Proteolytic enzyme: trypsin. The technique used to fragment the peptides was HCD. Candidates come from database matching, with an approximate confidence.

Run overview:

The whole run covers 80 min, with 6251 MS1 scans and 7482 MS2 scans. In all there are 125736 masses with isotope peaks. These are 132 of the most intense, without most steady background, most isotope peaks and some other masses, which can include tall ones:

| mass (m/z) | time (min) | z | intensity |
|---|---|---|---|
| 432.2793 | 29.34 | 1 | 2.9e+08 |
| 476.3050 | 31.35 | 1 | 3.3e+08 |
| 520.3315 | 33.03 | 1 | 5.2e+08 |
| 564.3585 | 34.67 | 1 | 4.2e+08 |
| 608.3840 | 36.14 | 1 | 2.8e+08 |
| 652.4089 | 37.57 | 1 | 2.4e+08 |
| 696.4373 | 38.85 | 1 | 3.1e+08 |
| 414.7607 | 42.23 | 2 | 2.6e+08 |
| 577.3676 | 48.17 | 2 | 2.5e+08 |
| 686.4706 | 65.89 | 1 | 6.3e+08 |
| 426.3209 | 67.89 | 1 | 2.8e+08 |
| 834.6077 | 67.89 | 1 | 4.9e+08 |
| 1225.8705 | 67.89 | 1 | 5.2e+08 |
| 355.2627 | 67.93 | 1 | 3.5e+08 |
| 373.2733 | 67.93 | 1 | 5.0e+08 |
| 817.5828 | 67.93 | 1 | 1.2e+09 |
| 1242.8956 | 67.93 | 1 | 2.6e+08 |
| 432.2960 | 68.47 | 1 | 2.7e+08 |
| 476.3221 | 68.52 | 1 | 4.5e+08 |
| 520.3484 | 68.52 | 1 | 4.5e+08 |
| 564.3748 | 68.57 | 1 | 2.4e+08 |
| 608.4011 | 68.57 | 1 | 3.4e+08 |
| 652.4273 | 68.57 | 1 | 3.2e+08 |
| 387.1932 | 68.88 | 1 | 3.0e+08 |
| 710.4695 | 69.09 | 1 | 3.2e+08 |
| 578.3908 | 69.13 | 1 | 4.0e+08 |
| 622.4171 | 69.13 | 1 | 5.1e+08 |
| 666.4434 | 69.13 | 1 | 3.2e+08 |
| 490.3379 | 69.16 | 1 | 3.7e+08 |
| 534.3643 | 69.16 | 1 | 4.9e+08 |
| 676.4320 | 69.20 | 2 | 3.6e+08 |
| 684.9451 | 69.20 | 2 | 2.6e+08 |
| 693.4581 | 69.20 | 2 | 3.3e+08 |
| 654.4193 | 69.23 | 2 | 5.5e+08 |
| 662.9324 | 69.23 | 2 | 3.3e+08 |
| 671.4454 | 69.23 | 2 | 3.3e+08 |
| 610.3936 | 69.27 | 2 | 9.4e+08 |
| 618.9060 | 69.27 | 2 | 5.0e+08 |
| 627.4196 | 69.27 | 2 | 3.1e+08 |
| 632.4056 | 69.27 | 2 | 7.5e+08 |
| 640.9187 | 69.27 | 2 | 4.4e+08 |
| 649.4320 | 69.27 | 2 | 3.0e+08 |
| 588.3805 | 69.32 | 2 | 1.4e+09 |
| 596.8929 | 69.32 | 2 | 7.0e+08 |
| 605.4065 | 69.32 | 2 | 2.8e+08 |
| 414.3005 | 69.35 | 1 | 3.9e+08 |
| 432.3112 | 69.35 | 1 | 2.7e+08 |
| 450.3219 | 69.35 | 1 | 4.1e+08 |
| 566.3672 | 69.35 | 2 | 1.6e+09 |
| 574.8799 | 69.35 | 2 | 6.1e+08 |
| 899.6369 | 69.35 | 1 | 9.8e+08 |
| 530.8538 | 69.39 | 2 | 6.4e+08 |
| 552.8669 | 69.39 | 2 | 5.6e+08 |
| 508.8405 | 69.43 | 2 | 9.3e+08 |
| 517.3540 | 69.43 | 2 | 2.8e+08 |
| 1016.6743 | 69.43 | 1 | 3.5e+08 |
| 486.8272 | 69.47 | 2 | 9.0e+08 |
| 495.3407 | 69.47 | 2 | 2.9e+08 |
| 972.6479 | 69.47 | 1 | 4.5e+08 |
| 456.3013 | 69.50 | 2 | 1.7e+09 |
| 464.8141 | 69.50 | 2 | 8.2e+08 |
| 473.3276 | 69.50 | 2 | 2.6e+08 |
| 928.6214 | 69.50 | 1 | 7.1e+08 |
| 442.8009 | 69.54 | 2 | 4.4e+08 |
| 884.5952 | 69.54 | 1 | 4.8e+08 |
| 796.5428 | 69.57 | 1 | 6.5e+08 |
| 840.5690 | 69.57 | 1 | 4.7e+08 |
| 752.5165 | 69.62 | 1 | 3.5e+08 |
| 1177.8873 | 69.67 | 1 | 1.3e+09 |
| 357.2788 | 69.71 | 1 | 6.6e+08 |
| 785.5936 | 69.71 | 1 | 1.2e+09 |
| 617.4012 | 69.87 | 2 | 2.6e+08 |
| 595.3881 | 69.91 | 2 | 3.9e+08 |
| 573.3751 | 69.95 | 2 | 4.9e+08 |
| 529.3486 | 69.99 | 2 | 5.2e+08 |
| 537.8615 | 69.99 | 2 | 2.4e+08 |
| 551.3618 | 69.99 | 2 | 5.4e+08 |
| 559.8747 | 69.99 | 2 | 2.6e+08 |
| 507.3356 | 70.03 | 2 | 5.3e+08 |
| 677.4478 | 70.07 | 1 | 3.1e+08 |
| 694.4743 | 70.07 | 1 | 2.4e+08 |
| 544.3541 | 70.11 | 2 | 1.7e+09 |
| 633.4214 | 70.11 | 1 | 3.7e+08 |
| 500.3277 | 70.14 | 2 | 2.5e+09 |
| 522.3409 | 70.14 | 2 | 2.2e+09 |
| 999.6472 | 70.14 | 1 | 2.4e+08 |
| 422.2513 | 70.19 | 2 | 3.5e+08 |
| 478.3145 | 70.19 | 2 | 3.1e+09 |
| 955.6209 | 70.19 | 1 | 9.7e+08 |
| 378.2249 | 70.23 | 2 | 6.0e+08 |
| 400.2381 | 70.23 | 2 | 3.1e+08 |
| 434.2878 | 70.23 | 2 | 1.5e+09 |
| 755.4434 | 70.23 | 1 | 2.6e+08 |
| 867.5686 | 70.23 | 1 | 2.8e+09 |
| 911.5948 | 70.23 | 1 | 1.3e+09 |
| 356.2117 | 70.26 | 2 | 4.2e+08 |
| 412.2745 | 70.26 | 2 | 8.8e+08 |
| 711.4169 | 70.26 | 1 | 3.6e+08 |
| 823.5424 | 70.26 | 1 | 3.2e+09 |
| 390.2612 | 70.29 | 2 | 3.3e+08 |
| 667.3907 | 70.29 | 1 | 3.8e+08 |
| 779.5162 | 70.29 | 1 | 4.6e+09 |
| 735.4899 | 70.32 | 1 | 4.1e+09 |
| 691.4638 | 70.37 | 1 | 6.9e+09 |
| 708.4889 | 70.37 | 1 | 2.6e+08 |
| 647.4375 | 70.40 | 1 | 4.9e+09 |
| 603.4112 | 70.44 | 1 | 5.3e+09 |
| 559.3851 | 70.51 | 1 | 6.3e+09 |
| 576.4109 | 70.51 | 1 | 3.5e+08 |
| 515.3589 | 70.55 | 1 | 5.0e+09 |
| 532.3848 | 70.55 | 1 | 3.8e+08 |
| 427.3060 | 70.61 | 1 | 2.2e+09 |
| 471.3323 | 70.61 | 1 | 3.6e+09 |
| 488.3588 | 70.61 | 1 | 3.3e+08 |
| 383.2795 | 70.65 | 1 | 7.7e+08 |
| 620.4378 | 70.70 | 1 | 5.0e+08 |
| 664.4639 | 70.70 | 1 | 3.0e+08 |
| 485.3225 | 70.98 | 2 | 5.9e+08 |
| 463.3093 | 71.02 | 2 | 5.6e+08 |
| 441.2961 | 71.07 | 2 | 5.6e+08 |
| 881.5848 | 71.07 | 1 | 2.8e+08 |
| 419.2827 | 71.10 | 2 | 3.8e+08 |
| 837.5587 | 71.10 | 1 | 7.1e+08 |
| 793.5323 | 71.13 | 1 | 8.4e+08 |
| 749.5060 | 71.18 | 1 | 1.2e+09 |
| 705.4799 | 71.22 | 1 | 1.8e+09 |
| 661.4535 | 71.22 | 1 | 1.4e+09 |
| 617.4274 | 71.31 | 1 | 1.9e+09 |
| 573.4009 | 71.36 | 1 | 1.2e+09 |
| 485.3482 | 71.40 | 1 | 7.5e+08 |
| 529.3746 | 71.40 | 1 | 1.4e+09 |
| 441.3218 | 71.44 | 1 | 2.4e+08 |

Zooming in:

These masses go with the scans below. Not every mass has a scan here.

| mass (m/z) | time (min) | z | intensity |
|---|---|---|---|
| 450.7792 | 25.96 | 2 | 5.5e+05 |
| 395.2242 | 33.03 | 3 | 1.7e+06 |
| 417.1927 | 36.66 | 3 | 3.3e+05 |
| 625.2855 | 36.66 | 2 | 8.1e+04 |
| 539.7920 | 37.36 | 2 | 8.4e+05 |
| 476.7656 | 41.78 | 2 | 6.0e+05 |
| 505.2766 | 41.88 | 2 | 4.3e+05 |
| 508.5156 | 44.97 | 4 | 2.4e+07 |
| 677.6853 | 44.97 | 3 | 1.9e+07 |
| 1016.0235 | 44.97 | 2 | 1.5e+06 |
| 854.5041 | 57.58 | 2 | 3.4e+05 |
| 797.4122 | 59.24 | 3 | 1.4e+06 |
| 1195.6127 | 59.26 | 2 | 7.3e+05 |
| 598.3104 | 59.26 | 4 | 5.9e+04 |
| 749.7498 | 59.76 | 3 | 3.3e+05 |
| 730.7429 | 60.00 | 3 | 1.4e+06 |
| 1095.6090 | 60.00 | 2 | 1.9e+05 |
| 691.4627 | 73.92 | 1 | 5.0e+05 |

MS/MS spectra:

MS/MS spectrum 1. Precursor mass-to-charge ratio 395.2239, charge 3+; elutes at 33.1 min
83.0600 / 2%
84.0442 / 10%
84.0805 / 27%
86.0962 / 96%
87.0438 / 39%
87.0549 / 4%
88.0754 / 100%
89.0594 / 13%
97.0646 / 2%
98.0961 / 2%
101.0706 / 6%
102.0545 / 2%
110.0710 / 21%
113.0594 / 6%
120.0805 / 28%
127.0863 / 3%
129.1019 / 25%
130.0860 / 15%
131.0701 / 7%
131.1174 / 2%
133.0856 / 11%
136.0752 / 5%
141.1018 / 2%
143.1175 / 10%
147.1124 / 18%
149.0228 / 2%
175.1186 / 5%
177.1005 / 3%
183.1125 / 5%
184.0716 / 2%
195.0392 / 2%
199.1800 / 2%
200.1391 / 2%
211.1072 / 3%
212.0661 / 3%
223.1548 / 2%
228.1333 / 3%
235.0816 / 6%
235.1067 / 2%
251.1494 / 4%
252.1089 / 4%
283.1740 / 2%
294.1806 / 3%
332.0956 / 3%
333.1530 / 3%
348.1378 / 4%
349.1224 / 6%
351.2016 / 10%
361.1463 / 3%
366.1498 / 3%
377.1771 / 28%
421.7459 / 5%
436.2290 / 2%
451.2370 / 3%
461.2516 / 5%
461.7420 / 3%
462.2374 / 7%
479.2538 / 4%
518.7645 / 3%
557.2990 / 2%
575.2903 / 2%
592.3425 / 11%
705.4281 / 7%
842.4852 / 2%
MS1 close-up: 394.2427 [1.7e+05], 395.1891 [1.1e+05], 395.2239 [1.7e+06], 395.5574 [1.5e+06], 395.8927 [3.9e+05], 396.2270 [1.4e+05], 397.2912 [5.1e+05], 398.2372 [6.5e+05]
Peptide matches:
  LNNHLLQGFK [0.99]
Peak annotations: imm(Q-NH3) = 84.0442, imm(K-NH3) = 84.0805, imm(L/I) = 86.0962, imm(N) = 87.0549, imm(Q) = 101.0706, imm(H) = 110.0710, imm(F) = 120.0805, y1-H2O = 129.1019, y1-NH3 = 130.0860, y1 = 147.1124, a2 = 200.1391, b2-NH3 = 211.1072, b2 = 228.1333, y2 = 294.1806, QGF internal = 333.1530, y3 = 351.2016, NNH internal = 366.1498, y7++ = 421.7459, y4-H2O = 461.2516, y4-NH3 = 462.2374, b5-NH3 = 575.2903, y5 = 592.3425, y6 = 705.4281, y7 = 842.4852

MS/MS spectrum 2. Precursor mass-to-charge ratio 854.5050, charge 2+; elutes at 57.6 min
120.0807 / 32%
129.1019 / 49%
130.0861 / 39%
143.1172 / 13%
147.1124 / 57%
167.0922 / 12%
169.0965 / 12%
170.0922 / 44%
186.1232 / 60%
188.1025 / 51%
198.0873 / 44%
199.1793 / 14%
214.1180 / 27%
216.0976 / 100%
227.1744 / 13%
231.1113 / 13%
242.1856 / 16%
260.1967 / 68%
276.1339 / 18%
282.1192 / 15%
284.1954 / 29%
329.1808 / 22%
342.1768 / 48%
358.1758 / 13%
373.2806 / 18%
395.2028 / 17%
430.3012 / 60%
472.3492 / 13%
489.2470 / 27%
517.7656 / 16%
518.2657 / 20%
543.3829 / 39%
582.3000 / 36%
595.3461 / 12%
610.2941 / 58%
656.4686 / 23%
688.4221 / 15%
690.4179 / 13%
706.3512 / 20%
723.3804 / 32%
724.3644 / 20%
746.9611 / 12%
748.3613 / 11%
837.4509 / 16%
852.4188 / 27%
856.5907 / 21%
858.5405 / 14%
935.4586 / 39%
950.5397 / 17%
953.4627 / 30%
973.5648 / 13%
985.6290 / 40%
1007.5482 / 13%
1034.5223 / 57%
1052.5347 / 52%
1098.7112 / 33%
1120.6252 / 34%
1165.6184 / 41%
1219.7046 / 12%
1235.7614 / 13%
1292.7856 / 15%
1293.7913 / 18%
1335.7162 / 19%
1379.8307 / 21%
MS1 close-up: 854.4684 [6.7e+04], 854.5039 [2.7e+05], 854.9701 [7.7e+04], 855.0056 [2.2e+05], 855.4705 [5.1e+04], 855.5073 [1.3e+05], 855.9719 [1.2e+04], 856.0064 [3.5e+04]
Peptide matches:
  [Carbamidomethyl]-SALSGHLETVILGLLK [0.65]
Peak annotations: y1-H2O = 129.1019, y1-NH3 = 130.0861, y1 = 147.1124, a2 = 188.1025, b2-H2O = 198.0873, IL-CO internal = 199.1793, b2 = 216.0976, IL internal = 227.1744, y2-H2O = 242.1856, y2 = 260.1967, SGH internal = 282.1192, ILG internal = 284.1954, b3 = 329.1808, y3 = 373.2806, LSGH internal = 395.2028, y4 = 430.3012, b10-H2O++ = 517.7656, b10-H2O++ 13C = 518.2657, y5 = 543.3829, a6 = 582.3000, b6 = 610.2941, y6 = 656.4686, y13++ = 690.4179, b7 = 723.3804, y14++ = 746.9611, b8 = 852.4188, y8 = 856.5907, b9-H2O = 935.4586, b9 = 953.4627, y9 = 985.6290, b10-H2O = 1034.5223, b10 = 1052.5347, y10 = 1098.7112, b11 = 1165.6184, y11 = 1235.7614, y12 = 1292.7856, y12 13C = 1293.7913, b13 = 1335.7162, y13 = 1379.8307

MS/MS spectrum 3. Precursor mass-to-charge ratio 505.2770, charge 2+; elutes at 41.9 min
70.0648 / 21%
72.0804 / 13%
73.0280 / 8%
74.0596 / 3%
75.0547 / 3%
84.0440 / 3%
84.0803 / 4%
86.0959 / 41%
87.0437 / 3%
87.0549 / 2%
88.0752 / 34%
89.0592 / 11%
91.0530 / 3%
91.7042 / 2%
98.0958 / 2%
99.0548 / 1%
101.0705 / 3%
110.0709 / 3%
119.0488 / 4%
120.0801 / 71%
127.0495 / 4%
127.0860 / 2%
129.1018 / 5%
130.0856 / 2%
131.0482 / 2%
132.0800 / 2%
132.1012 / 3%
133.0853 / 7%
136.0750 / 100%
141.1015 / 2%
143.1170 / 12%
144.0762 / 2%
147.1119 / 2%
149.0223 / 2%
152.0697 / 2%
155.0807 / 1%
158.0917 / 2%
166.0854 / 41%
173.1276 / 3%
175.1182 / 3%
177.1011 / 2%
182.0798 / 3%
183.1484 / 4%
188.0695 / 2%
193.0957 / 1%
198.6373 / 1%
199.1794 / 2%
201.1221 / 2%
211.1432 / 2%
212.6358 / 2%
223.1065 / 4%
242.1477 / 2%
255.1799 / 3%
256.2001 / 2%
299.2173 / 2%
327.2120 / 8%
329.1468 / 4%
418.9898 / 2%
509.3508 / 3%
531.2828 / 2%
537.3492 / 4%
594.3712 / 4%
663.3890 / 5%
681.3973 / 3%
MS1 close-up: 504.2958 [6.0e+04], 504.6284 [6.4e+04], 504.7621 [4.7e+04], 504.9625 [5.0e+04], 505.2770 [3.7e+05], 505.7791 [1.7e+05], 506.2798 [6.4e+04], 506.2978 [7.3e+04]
Peptide matches:
  [Carbamidomethyl]-RLPIGSYF [0.55]
Peak annotations: imm(P) = 70.0648, imm(L/I) = 86.0959, imm(F) = 120.0801, imm(Y) = 136.0750, y1 = 166.0854, LP-CO internal = 183.1484, LP internal = 211.1432, a2 = 299.2173, b2 = 327.2120, y2 = 329.1468, a4 = 509.3508, b4 = 537.3492, b5 = 594.3712, b6-H2O = 663.3890, b6 = 681.3973

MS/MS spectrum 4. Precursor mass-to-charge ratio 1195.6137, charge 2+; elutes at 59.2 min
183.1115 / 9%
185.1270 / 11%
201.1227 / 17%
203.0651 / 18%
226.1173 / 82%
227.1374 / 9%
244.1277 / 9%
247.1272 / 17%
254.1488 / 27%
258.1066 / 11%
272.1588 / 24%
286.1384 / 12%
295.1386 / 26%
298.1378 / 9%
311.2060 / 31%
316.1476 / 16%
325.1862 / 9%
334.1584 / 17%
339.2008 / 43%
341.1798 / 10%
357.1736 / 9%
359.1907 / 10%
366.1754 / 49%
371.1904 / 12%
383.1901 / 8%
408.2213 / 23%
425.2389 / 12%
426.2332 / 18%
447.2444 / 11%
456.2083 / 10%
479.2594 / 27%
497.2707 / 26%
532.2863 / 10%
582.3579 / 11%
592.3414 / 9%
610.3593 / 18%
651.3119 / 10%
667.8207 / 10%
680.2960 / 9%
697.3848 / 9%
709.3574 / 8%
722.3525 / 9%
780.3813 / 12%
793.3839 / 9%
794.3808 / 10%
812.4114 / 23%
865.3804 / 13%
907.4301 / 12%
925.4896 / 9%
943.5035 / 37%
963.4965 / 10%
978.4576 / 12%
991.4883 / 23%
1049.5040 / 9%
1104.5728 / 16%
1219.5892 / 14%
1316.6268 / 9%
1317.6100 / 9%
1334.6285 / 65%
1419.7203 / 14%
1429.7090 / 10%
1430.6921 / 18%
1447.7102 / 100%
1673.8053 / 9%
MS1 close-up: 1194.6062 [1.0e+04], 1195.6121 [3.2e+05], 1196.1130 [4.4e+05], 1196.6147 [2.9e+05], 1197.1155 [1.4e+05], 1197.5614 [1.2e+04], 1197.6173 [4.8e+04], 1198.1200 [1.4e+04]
Peptide matches:
  VADALANAAGHLDDLPGALSALSDL [0.90]
Peak annotations: PGA internal = 226.1173, y2 = 247.1272, ALS-H2O internal = 254.1488, ADA internal = 258.1066, ALS internal = 272.1588, b3 = 286.1384, y3-H2O = 316.1476, y3 = 334.1584, LPGA internal = 339.2008, b4 = 357.1736, SALS internal = 359.1907, HLD internal = 366.1754, ADAL internal = 371.1904, DLPG internal = 383.1901, PGALS internal = 426.2332, y4 = 447.2444, PGALSA internal = 497.2707, b14++ = 667.8207, b9-NH3 = 780.3813, y10-H2O = 925.4896, y10 = 943.5035, a11 = 963.4965, b11 = 991.4883, b12 = 1104.5728, b13 = 1219.5892, b14-H2O = 1316.6268, b14-NH3 = 1317.6100, b14 = 1334.6285, a15 = 1419.7203, b15-H2O = 1429.7090, b15-NH3 = 1430.6921, b15 = 1447.7102

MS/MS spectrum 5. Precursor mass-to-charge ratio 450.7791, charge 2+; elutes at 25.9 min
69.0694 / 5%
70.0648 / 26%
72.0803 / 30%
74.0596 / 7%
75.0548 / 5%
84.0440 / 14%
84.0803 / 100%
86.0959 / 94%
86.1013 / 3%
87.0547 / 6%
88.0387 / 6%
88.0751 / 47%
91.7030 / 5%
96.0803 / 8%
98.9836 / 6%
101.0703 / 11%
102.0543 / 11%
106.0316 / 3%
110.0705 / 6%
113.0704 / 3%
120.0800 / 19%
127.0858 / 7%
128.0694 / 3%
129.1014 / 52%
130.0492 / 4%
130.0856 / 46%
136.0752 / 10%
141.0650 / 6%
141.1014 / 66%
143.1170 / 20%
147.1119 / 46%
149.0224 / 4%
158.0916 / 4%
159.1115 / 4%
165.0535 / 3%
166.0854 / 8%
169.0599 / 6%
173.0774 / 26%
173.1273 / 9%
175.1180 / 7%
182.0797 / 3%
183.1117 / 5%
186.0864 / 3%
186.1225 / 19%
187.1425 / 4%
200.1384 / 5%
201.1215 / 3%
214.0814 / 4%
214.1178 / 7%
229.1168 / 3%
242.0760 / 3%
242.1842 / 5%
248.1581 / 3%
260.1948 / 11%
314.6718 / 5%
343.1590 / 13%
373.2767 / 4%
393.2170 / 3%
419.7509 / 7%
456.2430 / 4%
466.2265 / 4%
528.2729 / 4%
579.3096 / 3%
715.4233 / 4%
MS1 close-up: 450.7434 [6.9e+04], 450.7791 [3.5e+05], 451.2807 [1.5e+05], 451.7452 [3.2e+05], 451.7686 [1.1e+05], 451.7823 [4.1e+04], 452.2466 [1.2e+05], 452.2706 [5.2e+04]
Peptide matches:
  [Carbamidomethyl]-KLNDLIK [0.75]
Peak annotations: imm(K-NH3) = 84.0803, imm(L/I) = 86.0959, imm(N) = 87.0547, imm(D) = 88.0387, y1-H2O = 129.1014, y1-NH3 = 130.0856, y1 = 147.1119, b1 = 186.1225, y2-H2O = 242.1842, y2 = 260.1948, LND internal = 343.1590, y3 = 373.2767, LNDL internal = 456.2430, b4 = 528.2729, y6 = 715.4233

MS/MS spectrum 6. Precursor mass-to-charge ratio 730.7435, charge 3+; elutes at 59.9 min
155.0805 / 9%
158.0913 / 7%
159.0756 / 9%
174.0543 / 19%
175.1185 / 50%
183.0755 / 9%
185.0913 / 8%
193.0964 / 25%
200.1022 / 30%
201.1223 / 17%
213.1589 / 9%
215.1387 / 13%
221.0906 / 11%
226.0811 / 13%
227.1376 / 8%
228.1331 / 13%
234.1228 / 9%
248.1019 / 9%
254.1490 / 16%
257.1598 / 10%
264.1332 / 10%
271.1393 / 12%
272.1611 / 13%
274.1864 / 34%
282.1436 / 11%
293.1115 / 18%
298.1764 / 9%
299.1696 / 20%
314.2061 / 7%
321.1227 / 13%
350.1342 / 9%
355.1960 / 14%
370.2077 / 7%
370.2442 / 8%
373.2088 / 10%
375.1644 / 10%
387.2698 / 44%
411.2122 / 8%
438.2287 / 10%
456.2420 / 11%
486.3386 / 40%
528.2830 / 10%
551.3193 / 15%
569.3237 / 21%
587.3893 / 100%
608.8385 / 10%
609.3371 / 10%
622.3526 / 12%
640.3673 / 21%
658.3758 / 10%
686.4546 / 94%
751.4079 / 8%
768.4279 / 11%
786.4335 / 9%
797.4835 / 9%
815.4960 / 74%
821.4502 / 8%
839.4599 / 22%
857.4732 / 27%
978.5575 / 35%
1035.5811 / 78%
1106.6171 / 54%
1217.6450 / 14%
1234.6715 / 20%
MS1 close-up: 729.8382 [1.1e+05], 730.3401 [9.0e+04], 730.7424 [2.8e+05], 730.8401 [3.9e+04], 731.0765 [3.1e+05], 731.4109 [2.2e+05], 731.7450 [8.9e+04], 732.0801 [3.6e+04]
Peptide matches:
  TGLTTLAQAVQAGYEVTVLVR [0.99]
Peak annotations: y1-NH3 = 158.0913, b2 = 159.0756, y1 = 175.1185, GY-CO internal = 193.0964, AQ internal = 200.1022, VT internal = 201.1223, VL internal = 213.1589, LT internal = 215.1387, GY internal = 221.0906, VQ internal = 228.1331, b3-H2O = 254.1490, y2-NH3 = 257.1598, AQA internal = 271.1393, b3 = 272.1611, y2 = 274.1864, YE internal = 293.1115, QAV internal = 299.1696, TVL internal = 314.2061, GYE internal = 350.1342, b4-H2O = 355.1960, AQAV internal = 370.2077, y3-NH3 = 370.2442, b4 = 373.2088, y3 = 387.2698, b5-H2O = 456.2420, y4 = 486.3386, b6-H2O = 569.3237, y5 = 587.3893, y11-H2O++ = 608.8385, y11-H2O++ 13C = 609.3371, b7-H2O = 640.3673, b7 = 658.3758, y6 = 686.4546, b8-H2O = 768.4279, b8 = 786.4335, y7-H2O = 797.4835, y7 = 815.4960, b9-H2O = 839.4599, b9 = 857.4732, y8 = 978.5575, y9 = 1035.5811, y10 = 1106.6171, y11-NH3 = 1217.6450, y11 = 1234.6715

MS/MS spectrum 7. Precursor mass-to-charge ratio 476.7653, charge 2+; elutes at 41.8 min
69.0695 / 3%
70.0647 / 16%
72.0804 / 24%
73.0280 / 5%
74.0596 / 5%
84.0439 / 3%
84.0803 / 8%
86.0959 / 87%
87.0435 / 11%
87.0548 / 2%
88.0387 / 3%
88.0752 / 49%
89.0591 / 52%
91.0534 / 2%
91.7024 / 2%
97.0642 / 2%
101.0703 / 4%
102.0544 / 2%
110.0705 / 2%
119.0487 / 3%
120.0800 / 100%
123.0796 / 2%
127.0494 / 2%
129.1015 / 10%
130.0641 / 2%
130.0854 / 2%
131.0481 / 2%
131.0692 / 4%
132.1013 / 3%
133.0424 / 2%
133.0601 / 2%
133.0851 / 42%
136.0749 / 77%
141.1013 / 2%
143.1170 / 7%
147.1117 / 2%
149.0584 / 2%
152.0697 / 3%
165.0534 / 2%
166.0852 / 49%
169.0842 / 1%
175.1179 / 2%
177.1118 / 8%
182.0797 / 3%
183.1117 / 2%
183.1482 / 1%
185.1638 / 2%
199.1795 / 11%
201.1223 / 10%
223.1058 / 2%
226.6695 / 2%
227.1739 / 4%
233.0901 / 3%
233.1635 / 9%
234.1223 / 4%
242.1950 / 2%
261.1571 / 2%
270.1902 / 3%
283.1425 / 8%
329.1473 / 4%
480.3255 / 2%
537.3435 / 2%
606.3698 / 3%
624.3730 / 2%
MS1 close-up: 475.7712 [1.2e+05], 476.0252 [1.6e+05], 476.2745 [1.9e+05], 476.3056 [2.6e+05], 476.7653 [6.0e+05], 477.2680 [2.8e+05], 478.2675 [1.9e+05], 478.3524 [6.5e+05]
Peptide matches:
  RLPIGSYF [0.95]
Peak annotations: imm(P) = 70.0647, imm(L/I) = 86.0959, imm(F) = 120.0800, imm(Y) = 136.0749, y1 = 166.0852, a2 = 242.1950, b2 = 270.1902, y2 = 329.1473, b4 = 480.3255, b5 = 537.3435, b6-H2O = 606.3698, b6 = 624.3730

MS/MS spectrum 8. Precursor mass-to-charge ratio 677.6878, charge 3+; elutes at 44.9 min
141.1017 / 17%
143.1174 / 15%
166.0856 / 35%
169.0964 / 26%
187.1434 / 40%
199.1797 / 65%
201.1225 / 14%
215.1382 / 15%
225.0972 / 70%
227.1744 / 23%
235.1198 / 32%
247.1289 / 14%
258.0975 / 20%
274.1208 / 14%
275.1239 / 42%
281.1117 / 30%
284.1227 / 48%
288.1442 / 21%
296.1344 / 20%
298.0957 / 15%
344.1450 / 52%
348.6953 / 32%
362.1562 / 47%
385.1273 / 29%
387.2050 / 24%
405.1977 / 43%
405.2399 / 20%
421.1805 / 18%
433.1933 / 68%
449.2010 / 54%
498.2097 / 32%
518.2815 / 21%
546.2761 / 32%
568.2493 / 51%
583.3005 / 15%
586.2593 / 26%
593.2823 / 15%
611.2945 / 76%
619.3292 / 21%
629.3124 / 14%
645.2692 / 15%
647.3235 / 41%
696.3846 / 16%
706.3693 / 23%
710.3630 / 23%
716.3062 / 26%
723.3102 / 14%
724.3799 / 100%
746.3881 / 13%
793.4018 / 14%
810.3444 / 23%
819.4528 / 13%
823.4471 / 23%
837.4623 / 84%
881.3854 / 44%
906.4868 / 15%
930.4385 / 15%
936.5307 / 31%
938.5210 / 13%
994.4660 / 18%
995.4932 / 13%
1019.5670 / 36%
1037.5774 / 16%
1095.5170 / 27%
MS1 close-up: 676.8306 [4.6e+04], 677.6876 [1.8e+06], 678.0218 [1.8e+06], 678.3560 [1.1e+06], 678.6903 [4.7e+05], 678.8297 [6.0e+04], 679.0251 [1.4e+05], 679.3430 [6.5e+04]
Peptide matches:
  LLSHC[Carbamidomethyl]LLVTLASHHPADF [0.99]
Peak annotations: PA-CO internal = 141.1017, y1 = 166.0856, PA internal = 169.0964, TL-CO internal = 187.1434, a2 = 199.1797, LS internal = 201.1225, TL internal = 215.1382, SH internal = 225.0972, b2 = 227.1744, HP internal = 235.1198, HH-CO internal = 247.1289, C[Carbamidomethyl]L internal = 274.1208, HH internal = 275.1239, y2 = 281.1117, PAD internal = 284.1227, ASH internal = 296.1344, HC[Carbamidomethyl] internal = 298.0957, SHH-H2O internal = 344.1450, SHH internal = 362.1562, SHC[Carbamidomethyl] internal = 385.1273, C[Carbamidomethyl]LL internal = 387.2050, HPAD internal = 421.1805, ASHH internal = 433.1933, y4 = 449.2010, LSHC[Carbamidomethyl] internal = 498.2097, y5-H2O = 568.2493, a5 = 583.3005, y5 = 586.2593, b5-H2O = 593.2823, b5 = 611.2945, a6 = 696.3846, b6-H2O = 706.3693, b6 = 724.3799, y7 = 810.3444, b7-H2O = 819.4528, b7 = 837.4623, y8 = 881.3854, b8 = 936.5307, y9 = 994.4660, b9-H2O = 1019.5670, b9 = 1037.5774, y10 = 1095.5170

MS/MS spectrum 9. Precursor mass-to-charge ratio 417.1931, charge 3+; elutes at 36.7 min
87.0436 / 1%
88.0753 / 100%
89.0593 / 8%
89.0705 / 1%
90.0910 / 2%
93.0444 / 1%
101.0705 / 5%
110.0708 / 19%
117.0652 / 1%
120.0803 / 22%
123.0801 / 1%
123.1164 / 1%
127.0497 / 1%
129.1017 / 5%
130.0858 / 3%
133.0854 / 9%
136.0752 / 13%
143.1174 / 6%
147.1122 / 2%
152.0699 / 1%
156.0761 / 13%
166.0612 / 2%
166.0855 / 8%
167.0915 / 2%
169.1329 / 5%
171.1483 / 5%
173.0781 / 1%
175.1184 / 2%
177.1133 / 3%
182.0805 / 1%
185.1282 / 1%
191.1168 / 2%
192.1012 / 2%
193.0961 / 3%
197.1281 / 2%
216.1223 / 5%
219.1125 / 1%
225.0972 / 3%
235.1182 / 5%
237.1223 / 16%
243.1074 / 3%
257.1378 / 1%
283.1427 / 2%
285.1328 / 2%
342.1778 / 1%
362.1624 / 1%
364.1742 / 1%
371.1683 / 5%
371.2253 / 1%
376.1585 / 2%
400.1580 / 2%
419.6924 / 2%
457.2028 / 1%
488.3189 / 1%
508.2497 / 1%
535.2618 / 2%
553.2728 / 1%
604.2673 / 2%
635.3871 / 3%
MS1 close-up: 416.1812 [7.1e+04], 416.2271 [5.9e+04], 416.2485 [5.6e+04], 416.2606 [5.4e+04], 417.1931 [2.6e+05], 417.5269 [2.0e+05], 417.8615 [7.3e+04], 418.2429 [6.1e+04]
Peptide matches:
  TYFPHFDVSH [0.95]
Peak annotations: imm(H) = 110.0708, imm(F) = 120.0803, imm(Y) = 136.0752, y1 = 156.0761, y2-H2O = 225.0972, a2 = 237.1223, y2 = 243.1074, y3 = 342.1778, y6-H2O++ = 362.1624, y6++ = 371.1683, HFD internal = 400.1580, y7++ = 419.6924, y4 = 457.2028, y5 = 604.2673

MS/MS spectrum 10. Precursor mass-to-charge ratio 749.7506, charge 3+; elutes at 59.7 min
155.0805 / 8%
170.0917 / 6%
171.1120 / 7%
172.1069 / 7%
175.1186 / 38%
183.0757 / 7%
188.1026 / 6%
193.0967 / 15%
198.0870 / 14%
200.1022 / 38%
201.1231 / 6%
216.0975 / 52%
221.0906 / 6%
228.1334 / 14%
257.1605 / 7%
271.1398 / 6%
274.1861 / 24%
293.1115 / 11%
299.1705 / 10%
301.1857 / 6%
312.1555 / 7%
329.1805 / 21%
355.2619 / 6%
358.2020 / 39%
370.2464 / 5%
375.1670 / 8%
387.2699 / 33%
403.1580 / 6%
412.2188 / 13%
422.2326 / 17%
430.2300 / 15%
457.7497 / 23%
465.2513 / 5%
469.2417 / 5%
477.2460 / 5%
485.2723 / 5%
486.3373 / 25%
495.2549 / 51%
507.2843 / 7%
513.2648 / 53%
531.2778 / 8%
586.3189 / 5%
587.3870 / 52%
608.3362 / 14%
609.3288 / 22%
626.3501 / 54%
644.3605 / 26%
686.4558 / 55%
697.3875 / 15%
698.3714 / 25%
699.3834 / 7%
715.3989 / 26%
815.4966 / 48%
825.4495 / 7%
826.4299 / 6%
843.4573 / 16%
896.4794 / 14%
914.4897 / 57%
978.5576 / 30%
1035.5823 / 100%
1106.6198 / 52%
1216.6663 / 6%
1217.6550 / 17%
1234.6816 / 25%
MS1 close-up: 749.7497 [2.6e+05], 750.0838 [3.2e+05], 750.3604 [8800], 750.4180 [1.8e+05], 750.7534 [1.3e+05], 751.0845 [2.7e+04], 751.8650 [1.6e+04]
Compared with scan 6, this peptide measures about 57.02 Da heavier. Recurring here: that scan's y4, y5, y6, y7, y8, y9, y10 and y11. Shifted by that mass: that scan's b2 to 216.0975, b3 to 329.1805, b4 to 430.2300, b7 to 715.3989, b8 to 843.4573.
Peptide matches:
  [Carbamidomethyl]-TGLTTLAQAVQAGYEVTVLVR [0.50]
Peak annotations: GL internal = 171.1120, AQ-CO internal = 172.1069, y1 = 175.1186, a2 = 188.1026, GY-CO internal = 193.0967, b2-H2O = 198.0870, AQ internal = 200.1022, VT internal = 201.1231, b2 = 216.0975, GY internal = 221.0906, VQ internal = 228.1334, y2-NH3 = 257.1605, AQA internal = 271.1398, y2 = 274.1861, YE internal = 293.1115, QAV internal = 299.1705, a3 = 301.1857, b3 = 329.1805, y3-NH3 = 370.2464, y3 = 387.2699, b4-H2O = 412.2188, b4 = 430.2300, y4 = 486.3373, b5-H2O = 513.2648, b5 = 531.2778, y5 = 587.3870, y11-NH3++ = 609.3288, b6-H2O = 626.3501, b6 = 644.3605, y6 = 686.4558, b7-H2O = 697.3875, b7 = 715.3989, y7 = 815.4966, b8-H2O = 825.4495, b8-NH3 = 826.4299, b8 = 843.4573, b9-H2O = 896.4794, b9 = 914.4897, y8 = 978.5576, y9 = 1035.5823, y10 = 1106.6198, y11-H2O = 1216.6663, y11-NH3 = 1217.6550, y11 = 1234.6816

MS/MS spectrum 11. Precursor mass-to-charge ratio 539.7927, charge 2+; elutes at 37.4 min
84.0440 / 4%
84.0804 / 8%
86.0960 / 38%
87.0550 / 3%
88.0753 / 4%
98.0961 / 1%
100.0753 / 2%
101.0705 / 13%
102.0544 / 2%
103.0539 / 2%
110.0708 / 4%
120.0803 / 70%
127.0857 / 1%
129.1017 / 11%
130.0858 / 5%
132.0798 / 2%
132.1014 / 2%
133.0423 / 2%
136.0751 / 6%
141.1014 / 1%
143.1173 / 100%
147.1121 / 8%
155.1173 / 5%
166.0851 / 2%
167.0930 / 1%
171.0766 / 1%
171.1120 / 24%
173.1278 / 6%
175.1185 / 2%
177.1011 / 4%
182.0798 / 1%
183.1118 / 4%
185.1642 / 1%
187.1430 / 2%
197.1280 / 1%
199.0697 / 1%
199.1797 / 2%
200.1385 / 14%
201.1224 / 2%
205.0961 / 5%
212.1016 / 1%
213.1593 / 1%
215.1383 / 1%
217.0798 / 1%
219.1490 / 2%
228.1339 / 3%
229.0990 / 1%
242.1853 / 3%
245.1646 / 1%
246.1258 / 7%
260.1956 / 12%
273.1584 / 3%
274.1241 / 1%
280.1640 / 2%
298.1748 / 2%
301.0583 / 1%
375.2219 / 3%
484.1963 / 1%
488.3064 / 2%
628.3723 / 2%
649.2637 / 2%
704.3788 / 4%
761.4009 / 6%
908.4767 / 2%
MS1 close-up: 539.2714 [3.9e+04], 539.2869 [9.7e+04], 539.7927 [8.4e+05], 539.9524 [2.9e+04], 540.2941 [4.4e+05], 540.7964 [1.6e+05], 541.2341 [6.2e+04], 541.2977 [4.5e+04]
Peptide matches:
  AVFGSEIDLK [0.99]
Peak annotations: imm(E-H2O) = 84.0440, imm(K-NH3) = 84.0804, imm(L/I) = 86.0960, imm(E) = 102.0544, imm(F) = 120.0803, y1-H2O = 129.1017, y1-NH3 = 130.0858, a2 = 143.1173, y1 = 147.1121, b2 = 171.1120, FG-CO internal = 177.1011, SE-H2O internal = 199.0697, FG internal = 205.0961, SE internal = 217.0798, y2-H2O = 242.1853, y2 = 260.1956, y3 = 375.2219, y4 = 488.3064, y6 = 704.3788, y7 = 761.4009, y8 = 908.4767

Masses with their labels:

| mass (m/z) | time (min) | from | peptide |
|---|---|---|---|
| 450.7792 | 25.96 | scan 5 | [Carbamidomethyl]-KLNDLIK (uncertain) |
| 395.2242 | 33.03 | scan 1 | LNNHLLQGFK |
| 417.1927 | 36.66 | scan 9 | TYFPHFDVSH |
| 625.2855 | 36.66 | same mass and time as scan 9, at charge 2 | TYFPHFDVSH |
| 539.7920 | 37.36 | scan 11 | AVFGSEIDLK |
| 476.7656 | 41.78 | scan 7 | RLPIGSYF |
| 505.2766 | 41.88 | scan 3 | [Carbamidomethyl]-RLPIGSYF (uncertain) |
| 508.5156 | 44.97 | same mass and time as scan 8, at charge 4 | LLSHC[Carbamidomethyl]LLVTLASHHPADF |
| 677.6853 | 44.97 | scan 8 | LLSHC[Carbamidomethyl]LLVTLASHHPADF |
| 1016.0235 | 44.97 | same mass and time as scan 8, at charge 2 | LLSHC[Carbamidomethyl]LLVTLASHHPADF |
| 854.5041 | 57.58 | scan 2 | [Carbamidomethyl]-SALSGHLETVILGLLK (uncertain) |
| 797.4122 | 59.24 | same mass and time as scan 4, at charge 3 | VADALANAAGHLDDLPGALSALSDL |
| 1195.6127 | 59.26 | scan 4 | VADALANAAGHLDDLPGALSALSDL |
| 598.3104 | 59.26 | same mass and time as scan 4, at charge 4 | VADALANAAGHLDDLPGALSALSDL |
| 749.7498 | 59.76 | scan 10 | [Carbamidomethyl]-TGLTTLAQAVQAGYEVTVLVR (uncertain) |
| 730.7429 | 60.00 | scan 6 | TGLTTLAQAVQAGYEVTVLVR |
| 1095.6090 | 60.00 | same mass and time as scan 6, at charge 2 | TGLTTLAQAVQAGYEVTVLVR |
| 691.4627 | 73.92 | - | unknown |